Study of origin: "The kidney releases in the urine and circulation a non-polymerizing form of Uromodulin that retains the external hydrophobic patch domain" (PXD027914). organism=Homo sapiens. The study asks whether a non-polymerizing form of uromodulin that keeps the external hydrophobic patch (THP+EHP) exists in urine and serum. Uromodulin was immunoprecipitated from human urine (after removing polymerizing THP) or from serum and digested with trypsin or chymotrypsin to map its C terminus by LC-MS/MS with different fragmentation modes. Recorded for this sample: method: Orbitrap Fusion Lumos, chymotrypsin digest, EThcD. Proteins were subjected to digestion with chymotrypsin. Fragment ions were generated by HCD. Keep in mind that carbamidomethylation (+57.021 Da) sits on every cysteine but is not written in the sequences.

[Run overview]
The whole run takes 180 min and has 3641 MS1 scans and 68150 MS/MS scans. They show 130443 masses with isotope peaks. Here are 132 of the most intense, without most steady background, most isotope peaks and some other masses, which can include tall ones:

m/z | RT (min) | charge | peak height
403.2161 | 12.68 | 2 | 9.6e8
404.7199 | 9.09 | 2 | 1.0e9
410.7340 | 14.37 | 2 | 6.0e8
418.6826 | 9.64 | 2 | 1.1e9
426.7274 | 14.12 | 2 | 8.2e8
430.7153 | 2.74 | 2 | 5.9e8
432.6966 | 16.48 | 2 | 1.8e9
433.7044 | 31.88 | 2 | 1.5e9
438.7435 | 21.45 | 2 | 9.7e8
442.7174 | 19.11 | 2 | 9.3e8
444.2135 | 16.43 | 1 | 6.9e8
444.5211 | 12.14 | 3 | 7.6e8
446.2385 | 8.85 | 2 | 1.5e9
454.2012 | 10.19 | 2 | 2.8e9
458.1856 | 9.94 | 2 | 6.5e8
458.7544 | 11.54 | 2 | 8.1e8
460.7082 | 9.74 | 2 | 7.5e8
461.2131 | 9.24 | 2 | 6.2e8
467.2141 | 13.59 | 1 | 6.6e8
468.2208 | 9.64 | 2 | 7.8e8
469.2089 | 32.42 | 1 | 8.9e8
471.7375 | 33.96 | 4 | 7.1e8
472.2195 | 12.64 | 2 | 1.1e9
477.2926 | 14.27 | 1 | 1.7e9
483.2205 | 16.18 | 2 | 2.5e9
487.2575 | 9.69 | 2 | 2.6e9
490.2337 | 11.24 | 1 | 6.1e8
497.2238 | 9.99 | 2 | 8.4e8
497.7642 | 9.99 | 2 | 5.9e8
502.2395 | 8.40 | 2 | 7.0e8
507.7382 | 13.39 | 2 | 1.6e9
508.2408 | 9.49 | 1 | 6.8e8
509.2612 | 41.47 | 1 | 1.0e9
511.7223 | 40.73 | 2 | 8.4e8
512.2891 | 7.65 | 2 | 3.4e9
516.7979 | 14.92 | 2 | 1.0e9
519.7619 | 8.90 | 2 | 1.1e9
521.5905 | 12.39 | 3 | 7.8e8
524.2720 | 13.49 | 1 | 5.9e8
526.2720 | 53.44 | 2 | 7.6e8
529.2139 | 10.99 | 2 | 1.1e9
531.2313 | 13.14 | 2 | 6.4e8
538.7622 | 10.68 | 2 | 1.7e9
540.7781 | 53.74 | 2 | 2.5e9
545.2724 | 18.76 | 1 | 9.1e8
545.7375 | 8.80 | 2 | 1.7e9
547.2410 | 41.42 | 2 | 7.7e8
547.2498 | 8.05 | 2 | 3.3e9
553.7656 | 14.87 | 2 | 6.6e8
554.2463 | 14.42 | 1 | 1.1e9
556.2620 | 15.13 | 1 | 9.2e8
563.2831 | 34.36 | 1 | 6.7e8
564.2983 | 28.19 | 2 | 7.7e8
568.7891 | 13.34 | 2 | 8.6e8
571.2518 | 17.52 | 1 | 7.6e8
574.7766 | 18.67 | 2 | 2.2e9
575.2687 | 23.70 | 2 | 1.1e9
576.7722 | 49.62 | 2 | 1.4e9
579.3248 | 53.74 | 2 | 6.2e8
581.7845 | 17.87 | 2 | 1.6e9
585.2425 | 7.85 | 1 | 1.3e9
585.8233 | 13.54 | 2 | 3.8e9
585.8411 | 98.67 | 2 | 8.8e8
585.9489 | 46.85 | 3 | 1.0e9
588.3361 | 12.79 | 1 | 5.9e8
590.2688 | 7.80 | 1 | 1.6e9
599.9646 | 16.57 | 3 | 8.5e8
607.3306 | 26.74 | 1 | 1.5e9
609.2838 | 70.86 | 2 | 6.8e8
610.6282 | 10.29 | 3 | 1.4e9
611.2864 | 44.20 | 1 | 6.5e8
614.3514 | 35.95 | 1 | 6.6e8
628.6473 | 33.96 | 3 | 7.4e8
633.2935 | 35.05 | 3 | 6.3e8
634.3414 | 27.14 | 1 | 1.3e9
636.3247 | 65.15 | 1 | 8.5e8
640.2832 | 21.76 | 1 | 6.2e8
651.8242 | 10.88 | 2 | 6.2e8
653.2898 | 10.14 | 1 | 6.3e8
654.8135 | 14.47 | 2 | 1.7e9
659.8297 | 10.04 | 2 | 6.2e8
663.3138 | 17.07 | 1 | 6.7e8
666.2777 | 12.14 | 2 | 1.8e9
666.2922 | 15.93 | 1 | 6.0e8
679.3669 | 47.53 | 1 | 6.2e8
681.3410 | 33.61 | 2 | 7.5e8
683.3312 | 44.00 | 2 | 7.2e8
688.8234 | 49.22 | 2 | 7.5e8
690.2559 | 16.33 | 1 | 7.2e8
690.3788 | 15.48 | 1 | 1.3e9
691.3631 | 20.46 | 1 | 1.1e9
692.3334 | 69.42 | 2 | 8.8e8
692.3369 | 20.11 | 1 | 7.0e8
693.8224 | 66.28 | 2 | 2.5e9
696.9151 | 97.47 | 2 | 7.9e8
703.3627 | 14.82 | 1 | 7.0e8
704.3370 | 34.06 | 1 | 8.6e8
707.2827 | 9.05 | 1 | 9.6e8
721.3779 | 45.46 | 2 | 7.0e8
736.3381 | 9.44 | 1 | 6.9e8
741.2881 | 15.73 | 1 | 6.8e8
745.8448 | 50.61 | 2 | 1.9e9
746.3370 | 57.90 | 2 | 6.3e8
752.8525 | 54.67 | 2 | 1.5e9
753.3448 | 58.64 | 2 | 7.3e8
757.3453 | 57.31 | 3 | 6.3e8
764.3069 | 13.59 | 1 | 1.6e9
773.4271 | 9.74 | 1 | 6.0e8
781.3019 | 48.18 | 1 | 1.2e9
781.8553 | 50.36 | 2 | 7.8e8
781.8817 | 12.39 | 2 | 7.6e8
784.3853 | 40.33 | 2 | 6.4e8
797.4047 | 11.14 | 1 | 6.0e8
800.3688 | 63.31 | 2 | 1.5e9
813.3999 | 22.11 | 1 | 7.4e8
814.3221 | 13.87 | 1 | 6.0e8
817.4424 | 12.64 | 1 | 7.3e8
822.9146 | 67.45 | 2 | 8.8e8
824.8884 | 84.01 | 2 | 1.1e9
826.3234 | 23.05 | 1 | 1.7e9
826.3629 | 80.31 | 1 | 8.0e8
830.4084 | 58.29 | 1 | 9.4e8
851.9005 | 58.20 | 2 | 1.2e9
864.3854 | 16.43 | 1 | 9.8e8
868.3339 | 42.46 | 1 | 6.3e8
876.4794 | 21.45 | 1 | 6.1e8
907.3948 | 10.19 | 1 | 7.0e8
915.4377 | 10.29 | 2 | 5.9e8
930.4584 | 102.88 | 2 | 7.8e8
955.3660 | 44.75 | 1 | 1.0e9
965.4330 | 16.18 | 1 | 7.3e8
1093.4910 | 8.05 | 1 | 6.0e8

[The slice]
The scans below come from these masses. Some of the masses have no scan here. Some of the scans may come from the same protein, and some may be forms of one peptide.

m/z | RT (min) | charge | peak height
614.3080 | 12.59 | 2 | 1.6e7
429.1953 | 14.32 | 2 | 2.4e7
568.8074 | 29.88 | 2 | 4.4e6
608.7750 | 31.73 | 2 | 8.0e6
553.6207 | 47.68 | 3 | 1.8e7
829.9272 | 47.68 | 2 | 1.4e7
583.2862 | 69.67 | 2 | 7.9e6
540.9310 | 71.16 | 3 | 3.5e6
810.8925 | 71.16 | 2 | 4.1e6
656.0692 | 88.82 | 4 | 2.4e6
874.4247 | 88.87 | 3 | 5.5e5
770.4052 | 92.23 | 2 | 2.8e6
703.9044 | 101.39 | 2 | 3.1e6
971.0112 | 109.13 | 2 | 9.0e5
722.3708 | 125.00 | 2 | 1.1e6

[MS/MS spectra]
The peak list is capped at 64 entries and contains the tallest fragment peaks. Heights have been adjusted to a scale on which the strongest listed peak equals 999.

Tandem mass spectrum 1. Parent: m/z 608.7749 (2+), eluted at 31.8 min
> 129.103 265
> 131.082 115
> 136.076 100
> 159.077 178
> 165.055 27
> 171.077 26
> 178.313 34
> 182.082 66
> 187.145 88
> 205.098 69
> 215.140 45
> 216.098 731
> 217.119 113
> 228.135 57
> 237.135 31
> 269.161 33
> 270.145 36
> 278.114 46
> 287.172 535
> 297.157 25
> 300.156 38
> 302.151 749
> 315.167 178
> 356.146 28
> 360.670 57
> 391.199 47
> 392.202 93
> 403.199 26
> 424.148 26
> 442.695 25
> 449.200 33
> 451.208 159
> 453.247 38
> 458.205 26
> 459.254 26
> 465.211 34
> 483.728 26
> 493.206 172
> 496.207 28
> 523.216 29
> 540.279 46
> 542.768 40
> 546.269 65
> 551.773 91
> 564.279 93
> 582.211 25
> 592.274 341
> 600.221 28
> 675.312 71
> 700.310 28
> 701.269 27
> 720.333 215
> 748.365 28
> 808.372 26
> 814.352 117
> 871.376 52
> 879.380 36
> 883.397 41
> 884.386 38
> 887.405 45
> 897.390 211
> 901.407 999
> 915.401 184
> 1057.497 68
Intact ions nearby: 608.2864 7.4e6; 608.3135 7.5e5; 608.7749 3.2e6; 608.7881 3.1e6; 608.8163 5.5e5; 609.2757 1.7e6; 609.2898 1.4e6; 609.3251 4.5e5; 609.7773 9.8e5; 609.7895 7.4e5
Rank 1: TLTHSCNTPW (0.99)
Marked peaks: a2 = 187.145; y1 = 205.098; b2 = 215.140; y2 = 302.151; y3 = 403.199; b8-H2O++ = 449.200; b4 = 453.247; b8++ = 458.205; b5 = 540.279; b6 = 700.310; b7 = 814.352; a8 = 887.405; b8-H2O = 897.390; b8 = 915.401
Probably mixed in: SAGVPEEHVQY, charge 2, m/z 608.29; its peaks: b2 = 159.077; y1 = 182.082; b3 = 216.098; b4 = 315.167; y4 = 546.269; y5 = 675.312; y7 = 901.407; y9 = 1057.497

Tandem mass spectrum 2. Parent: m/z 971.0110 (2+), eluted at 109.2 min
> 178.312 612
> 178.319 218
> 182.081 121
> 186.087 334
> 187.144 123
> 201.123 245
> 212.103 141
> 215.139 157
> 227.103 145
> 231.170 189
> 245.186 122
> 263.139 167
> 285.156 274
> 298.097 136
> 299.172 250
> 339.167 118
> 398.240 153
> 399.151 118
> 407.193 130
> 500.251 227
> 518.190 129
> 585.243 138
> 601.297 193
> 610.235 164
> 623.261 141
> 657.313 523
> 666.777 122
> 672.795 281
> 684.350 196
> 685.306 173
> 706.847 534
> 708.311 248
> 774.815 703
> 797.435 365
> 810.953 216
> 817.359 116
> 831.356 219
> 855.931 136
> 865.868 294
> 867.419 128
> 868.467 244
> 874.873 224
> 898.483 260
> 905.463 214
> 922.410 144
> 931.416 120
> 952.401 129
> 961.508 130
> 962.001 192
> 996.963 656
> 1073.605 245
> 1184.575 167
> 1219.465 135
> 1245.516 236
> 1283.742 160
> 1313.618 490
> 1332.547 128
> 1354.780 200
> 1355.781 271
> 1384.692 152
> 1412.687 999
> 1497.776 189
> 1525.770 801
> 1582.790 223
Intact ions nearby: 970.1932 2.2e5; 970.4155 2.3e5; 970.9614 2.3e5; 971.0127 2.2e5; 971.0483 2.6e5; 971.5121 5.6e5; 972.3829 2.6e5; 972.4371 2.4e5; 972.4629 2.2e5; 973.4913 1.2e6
Rank 1: MAPREVLTGNDEVIGQVL (0.99)
Marked peaks: y2 = 231.170; internal-GQV = 285.156; internal-IGQ = 299.172; y4-H2O = 398.240; b12++ = 657.313; b6 = 684.350; b13++ = 706.847; b7 = 797.435; b16++ = 855.931; b8 = 898.483; b17++ = 905.463; precursor-H2O++ = 962.001; b11 = 1184.575; b12 = 1313.618; a13 = 1384.692; b13 = 1412.687; a14 = 1497.776; b14 = 1525.770; b15 = 1582.790

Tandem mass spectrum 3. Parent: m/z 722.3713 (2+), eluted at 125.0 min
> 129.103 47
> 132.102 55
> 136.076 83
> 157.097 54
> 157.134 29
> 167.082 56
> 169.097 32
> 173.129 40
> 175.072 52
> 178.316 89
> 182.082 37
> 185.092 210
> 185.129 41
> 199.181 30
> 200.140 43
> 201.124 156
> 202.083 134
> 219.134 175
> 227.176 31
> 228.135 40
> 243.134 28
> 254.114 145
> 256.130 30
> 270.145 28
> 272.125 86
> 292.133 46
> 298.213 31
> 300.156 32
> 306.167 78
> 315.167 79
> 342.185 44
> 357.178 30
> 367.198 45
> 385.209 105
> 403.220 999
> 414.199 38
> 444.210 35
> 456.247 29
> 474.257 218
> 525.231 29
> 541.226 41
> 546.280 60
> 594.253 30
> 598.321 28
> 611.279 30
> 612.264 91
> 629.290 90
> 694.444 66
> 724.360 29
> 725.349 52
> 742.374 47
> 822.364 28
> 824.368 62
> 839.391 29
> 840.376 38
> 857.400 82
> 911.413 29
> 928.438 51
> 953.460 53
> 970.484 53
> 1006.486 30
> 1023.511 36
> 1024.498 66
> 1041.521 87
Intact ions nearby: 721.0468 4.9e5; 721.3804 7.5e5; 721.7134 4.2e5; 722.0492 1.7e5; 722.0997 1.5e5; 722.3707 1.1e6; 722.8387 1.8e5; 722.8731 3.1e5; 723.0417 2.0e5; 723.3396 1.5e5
Rank 1: SNLENALDLAPSSL (0.99)
Marked peaks: y1 = 132.102; internal-PS-CO = 157.097; internal-AL-CO = 157.134; internal-PS-H2O = 167.082; internal-AP = 169.097; internal-SS = 175.072; internal-PS = 185.092; internal-AL = 185.129; internal-NL-CO = 200.140; y2-H2O = 201.124; b2 = 202.083; y2 = 219.134; internal-NL = 228.135; internal-LE = 243.134; internal-PSS-H2O = 254.114; internal-APS = 256.130; internal-PSS = 272.125; internal-ALD = 300.156; y3 = 306.167; b3 = 315.167; internal-NLE = 357.178; y4-H2O = 385.209; y4 = 403.220; internal-NALD = 414.199; b4 = 444.210; y5-H2O = 456.247; y5 = 474.257; b5-NH3 = 541.226; b6-H2O = 611.279; b6-NH3 = 612.264; b6 = 629.290; b7-H2O = 724.360; b7-NH3 = 725.349; b7 = 742.374; b8-H2O = 839.391; b8-NH3 = 840.376; b8 = 857.400; b9-NH3 = 953.460; b9 = 970.484; b10-H2O = 1023.511; b10-NH3 = 1024.498; b10 = 1041.521

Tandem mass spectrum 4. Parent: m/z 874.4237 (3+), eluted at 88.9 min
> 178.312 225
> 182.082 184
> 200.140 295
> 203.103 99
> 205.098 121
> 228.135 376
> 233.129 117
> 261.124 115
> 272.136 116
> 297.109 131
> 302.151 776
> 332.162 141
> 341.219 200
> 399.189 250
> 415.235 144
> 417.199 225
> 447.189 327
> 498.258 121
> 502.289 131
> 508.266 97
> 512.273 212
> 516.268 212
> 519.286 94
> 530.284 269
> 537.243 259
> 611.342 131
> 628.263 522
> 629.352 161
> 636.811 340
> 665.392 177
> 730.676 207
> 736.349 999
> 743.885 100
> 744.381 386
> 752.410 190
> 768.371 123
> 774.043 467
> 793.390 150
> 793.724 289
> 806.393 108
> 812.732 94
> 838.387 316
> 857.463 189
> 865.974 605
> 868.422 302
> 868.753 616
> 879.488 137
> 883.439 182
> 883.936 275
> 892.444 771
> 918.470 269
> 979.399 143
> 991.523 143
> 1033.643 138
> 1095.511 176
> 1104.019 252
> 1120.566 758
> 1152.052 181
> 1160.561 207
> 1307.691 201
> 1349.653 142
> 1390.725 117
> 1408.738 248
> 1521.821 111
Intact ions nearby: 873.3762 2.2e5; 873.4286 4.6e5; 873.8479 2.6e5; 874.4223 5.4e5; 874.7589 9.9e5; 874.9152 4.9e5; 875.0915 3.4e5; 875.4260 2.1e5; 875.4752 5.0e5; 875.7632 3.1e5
Rank 1: RDEAERIMRDSPVIDGHNDLPW (0.90)
Marked peaks: y1 = 205.098; b2 = 272.136; y2 = 302.151; internal-DSPV = 399.189; y3 = 415.235; b10++ = 636.811; y7 = 838.387; precursor-H2O+++ = 868.422; precursor-NH3+++ = 868.753; b15-H2O++ = 883.439; b15-NH3++ = 883.936; b15++ = 892.444; b19-NH3++ = 1095.511; b19++ = 1104.019; b20-NH3++ = 1152.052; b20++ = 1160.561; y12 = 1349.653

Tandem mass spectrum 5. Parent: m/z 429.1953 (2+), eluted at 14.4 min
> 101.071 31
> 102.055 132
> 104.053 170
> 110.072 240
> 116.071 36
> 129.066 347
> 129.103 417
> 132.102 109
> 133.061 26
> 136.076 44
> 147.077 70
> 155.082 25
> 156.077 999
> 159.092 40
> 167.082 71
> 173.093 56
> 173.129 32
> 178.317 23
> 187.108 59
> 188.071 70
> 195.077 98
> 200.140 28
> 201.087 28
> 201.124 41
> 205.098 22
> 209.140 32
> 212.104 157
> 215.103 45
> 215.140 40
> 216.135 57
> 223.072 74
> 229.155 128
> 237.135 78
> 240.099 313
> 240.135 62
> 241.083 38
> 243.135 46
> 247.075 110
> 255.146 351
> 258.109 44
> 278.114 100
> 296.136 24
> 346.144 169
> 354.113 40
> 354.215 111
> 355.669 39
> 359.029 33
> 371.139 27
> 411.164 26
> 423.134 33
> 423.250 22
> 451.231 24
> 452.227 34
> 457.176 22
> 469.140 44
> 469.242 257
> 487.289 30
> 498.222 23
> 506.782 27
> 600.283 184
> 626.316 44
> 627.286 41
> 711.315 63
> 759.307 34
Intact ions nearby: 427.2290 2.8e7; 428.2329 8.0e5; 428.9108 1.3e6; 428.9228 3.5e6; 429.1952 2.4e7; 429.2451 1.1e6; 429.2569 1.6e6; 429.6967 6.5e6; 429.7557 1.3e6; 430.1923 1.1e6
Rank 1: EQMDVVH (0.99)
Marked peaks: immonium Q = 101.071; a1 = 102.055; immonium M = 104.053; immonium H = 110.072; y1 = 156.077; internal-DV-CO = 187.108; internal-DV = 215.103; y2-H2O = 237.135; b2-H2O = 240.099; b2-NH3 = 241.083; internal-MD = 247.075; y2 = 255.146; b2 = 258.109; internal-MDV = 346.144; y3 = 354.215; y6-H2O++ = 355.669; b3-H2O = 371.139; y4-H2O = 451.231; y4 = 469.242; y5 = 600.283; y6-NH3 = 711.315

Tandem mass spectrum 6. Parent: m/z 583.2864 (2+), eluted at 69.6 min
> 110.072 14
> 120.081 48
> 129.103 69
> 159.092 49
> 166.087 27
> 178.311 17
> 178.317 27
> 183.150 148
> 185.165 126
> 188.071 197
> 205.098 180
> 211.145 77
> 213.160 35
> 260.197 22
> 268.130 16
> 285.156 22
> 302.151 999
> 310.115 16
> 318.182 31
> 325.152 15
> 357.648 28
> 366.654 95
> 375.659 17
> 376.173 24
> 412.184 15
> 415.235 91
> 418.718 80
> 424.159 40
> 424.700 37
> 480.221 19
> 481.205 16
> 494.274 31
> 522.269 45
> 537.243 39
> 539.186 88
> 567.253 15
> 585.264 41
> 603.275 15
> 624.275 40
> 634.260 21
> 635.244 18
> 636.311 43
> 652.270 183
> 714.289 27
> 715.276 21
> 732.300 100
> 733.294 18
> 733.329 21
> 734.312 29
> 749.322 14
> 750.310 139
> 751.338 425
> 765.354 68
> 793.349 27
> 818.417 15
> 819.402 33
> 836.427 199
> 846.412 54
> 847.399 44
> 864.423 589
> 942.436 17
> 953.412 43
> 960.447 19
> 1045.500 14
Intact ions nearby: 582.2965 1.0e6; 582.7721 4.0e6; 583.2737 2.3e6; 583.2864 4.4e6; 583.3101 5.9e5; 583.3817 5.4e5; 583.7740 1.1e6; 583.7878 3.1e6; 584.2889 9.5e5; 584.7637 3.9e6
Relative to scan 4, the neutral mass is about 1455.69 Da lighter. Shared peaks include scan 4's y1, y2 and y3. Shifted by that mass, divided by the ion's charge: that scan's b19++ to 376.173 (b7++ here).
Rank 1: VIDGHNDLPW (0.99)
Marked peaks: immonium H = 110.072; immonium W = 159.092; internal-LP-CO = 183.150; a2 = 185.165; y1 = 205.098; internal-LP = 211.145; b2 = 213.160; y2 = 302.151; internal-DGH = 310.115; b7++ = 376.173; y3 = 415.235; internal-DGHN = 424.159; internal-HNDL = 480.221; a5 = 494.274; b5 = 522.269; b6 = 636.311; b7-H2O = 733.329; b7-NH3 = 734.312; b7 = 751.338; a8 = 836.427; b8-H2O = 846.412; b8-NH3 = 847.399; b8 = 864.423; y8 = 953.412

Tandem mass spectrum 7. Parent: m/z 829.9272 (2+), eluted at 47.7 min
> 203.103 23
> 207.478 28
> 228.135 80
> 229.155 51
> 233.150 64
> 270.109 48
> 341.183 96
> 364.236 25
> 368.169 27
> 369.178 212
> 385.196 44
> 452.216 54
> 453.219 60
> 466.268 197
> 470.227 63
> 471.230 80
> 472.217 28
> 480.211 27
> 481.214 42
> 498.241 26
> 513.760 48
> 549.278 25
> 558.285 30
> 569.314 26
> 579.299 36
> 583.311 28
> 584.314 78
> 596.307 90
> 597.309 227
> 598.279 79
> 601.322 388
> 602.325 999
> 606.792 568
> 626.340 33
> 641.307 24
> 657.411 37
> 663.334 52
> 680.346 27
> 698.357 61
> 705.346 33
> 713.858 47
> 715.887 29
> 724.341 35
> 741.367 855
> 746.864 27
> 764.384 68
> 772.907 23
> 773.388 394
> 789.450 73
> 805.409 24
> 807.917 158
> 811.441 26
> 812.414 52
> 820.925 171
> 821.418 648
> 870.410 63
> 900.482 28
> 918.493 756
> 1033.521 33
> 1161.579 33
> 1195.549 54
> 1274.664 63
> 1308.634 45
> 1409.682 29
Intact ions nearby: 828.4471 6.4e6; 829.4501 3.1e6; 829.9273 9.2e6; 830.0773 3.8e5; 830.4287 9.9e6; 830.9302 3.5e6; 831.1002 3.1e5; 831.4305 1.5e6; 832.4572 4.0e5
Rank 1: NNRLQDERAN(+0.98)LTTL (0.99)
Marked peaks: internal-TT = 203.103; y2 = 233.150; b3-NH3 = 368.169; b3 = 385.196; internal-DERA = 472.217; b8++ = 513.760; b9++ = 549.278; b10-NH3++ = 598.279; b10++ = 606.792; b5 = 626.340; b11++ = 663.334; b12-NH3++ = 705.346; b12++ = 713.858; y12++ = 715.887; b6-NH3 = 724.341; b6 = 741.367; b13++ = 764.384; y13++ = 772.907; y7 = 789.450; precursor-H2O++ = 820.925; precursor-NH3++ = 821.418; b7 = 870.410; y8-H2O = 900.482; y8 = 918.493; y9 = 1033.521; y10 = 1161.579; b10-NH3 = 1195.549; y11 = 1274.664; b11-NH3 = 1308.634; b12-NH3 = 1409.682

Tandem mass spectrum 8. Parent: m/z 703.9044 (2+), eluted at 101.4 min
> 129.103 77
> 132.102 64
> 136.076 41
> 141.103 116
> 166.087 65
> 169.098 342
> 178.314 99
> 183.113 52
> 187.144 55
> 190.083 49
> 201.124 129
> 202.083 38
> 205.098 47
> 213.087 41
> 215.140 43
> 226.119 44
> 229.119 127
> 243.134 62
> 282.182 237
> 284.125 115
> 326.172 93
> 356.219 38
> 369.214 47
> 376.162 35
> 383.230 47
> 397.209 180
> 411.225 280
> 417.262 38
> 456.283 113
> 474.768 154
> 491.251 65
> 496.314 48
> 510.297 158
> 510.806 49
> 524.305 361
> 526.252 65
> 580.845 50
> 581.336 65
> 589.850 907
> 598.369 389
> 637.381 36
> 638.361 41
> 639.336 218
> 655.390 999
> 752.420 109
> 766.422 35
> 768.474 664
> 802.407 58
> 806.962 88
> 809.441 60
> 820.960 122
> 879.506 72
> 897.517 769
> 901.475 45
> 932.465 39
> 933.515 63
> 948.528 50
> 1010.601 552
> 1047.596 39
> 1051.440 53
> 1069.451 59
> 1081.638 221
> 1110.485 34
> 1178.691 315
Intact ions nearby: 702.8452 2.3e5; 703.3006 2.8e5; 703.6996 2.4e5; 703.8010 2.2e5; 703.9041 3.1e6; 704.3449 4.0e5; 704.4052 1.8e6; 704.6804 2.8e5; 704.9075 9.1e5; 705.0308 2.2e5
Rank 1: LDPALELGPRNVL (0.99)
Marked peaks: y1 = 132.102; internal-PA-CO = 141.103; internal-PA = 169.098; a2 = 201.124; internal-DP = 213.087; internal-LE-CO = 215.140; b2 = 229.119; internal-LE = 243.134; internal-PAL = 282.182; internal-DPA = 284.125; b3 = 326.172; internal-LEL = 356.219; a4 = 369.214; b4 = 397.209; internal-PALE = 411.225; b5 = 510.297; y11-H2O++ = 580.845; y11++ = 589.850; y5 = 598.369; b12++ = 638.361; b6 = 639.336; y6 = 655.390; b7 = 752.420; y7 = 768.474; b8 = 809.441; y8-H2O = 879.506; y8 = 897.517; y9 = 1010.601; y10 = 1081.638; y11 = 1178.691

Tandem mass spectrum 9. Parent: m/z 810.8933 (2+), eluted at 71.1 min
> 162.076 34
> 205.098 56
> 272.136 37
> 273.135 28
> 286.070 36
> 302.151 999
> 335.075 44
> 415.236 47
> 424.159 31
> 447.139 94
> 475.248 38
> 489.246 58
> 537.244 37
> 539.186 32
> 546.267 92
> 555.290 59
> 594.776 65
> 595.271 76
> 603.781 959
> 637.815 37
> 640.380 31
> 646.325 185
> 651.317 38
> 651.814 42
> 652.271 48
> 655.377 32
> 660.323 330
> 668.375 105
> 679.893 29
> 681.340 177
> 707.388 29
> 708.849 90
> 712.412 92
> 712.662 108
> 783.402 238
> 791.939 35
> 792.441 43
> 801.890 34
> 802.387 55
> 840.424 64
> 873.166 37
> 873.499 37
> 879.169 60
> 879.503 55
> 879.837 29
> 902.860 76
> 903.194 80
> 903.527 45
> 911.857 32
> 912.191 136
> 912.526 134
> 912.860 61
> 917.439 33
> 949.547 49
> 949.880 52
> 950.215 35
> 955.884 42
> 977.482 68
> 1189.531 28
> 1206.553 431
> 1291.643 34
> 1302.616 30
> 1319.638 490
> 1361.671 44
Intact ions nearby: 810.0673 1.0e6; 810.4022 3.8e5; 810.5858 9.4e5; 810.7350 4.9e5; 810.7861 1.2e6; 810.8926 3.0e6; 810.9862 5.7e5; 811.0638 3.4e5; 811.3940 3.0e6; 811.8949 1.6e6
Relative to scan 6, this peptide measures about 455.21 Da heavier. Shared peaks include that scan's y1, y2 and y3. Shifted by that mass, divided by the ion's charge: that scan's b2 to 668.375 (b6 here), b5 to 977.482 (b9 here), b7 to 1206.553 (b11 here), b7++ to 603.781 (b11++ here), b8 to 1319.638 (b12 here).
Rank 1: RDSPVIDGHNDLPW (0.99)
Marked peaks: y1 = 205.098; b2 = 272.136; y2 = 302.151; y3 = 415.236; internal-DGHN = 424.159; b9++ = 489.246; b10++ = 546.267; b5 = 555.290; b11-H2O++ = 594.776; b11-NH3++ = 595.271; b11++ = 603.781; a6 = 640.380; b12-H2O++ = 651.317; b12-NH3++ = 651.814; b12++ = 660.323; b6 = 668.375; b13++ = 708.849; b7 = 783.402; precursor-H2O++ = 801.890; precursor-NH3++ = 802.387; b8 = 840.424; b9 = 977.482; b11-NH3 = 1189.531; b11 = 1206.553; a12 = 1291.643; b12-NH3 = 1302.616; b12 = 1319.638

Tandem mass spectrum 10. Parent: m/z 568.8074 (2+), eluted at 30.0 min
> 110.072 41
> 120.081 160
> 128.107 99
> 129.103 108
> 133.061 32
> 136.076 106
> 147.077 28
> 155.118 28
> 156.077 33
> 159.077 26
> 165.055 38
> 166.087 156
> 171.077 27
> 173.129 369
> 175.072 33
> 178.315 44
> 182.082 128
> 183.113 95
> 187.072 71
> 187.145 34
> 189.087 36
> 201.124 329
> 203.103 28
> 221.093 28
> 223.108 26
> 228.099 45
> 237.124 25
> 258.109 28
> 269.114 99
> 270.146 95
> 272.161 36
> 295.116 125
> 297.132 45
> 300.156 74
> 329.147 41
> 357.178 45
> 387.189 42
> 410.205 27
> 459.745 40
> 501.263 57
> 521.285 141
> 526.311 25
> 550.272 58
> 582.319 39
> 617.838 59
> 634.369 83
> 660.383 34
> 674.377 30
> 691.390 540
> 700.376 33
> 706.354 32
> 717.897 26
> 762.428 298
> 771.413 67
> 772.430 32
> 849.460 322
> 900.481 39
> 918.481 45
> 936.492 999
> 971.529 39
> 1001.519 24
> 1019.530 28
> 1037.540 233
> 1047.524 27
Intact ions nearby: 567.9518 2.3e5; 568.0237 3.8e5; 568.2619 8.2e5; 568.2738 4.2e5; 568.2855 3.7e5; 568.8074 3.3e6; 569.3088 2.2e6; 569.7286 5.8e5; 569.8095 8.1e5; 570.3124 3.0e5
Rank 1: VTSSAGIRQAF (0.99)
Marked peaks: immonium F = 120.081; internal-SS-CO = 147.077; internal-SA = 159.077; y1 = 166.087; internal-TS-H2O = 171.077; a2 = 173.129; internal-SS = 175.072; b2-H2O = 183.113; internal-TS = 189.087; b2 = 201.124; y2 = 237.124; b3-H2O = 270.146; b4-H2O = 357.178; y9-H2O++ = 459.745; y4 = 521.285; y5 = 634.369; y6 = 691.390; y7 = 762.428; b8 = 772.430; y8 = 849.460; y9-H2O = 918.481; y9 = 936.492; b10 = 971.529; y10-H2O = 1019.530; y10 = 1037.540

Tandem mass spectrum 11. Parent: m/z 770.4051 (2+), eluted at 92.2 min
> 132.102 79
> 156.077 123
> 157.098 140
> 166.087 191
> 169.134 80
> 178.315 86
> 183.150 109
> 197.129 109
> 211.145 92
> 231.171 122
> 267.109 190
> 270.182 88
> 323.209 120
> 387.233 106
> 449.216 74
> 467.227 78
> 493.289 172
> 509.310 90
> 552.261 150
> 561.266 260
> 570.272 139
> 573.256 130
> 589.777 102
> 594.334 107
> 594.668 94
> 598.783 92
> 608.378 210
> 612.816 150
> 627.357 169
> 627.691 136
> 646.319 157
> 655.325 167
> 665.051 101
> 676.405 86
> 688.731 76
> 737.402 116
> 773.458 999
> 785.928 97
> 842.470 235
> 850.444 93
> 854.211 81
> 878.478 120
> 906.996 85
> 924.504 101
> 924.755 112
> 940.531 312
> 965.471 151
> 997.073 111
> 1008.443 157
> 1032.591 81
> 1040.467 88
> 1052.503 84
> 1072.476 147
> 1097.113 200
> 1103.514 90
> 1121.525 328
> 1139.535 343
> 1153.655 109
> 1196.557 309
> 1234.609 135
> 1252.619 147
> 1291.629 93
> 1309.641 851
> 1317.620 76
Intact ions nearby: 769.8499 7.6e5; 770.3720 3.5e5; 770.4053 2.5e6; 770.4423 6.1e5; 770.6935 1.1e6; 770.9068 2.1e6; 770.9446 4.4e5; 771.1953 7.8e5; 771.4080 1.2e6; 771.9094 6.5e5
Rank 1: IGVEGGHSIDSSLGVL (0.99)
Marked peaks: y1 = 132.102; y2 = 231.171; b3 = 270.182; b12-H2O++ = 561.266; b12++ = 570.272; b14-H2O++ = 646.319; b14++ = 655.325; b9 = 850.444; b10 = 965.471; b11 = 1052.503; b12-H2O = 1121.525; b12 = 1139.535; b13-H2O = 1234.609; b13 = 1252.619; b14-H2O = 1291.629; b14 = 1309.641

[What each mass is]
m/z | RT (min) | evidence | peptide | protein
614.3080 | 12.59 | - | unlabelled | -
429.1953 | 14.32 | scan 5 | EQMDVVH | DPEP1
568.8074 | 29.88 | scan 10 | VTSSAGIRQAF | DPEP1
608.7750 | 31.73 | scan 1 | TLTHSCNTPW | DPEP1
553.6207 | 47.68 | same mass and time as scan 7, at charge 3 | NNRLQDERAN(+0.98)LTTL | DPEP1
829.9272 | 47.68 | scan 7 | NNRLQDERAN(+0.98)LTTL | DPEP1
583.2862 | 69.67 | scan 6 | VIDGHNDLPW | DPEP1
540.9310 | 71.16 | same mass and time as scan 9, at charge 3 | RDSPVIDGHNDLPW | DPEP1
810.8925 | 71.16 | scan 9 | RDSPVIDGHNDLPW | DPEP1
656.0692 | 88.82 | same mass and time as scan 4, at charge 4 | RDEAERIMRDSPVIDGHNDLPW | DPEP1
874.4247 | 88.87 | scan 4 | RDEAERIMRDSPVIDGHNDLPW | DPEP1
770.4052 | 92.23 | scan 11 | IGVEGGHSIDSSLGVL | DPEP1
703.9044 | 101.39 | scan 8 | LDPALELGPRNVL | ATP6AP1
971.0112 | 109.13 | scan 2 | MAPREVLTGNDEVIGQVL | ATP6AP1
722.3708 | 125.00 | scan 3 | SNLENALDLAPSSL | ATP6AP1

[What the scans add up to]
- Scans 1, 4, 5, 6, 7, 9, 10 and 11: 8 peptides of Dipeptidase 1 (DPEP1, P16444). These scans cover residues 20-41, 48-61, 100-106, 119-129, 138-153 and 165-174 of its 411 residues.
- Scans 2, 3 and 8: 3 peptides of V-type proton ATPase subunit S1 (ATP6AP1, Q15904). These scans cover residues 78-90, 118-131 and 190-207 of its 470 residues.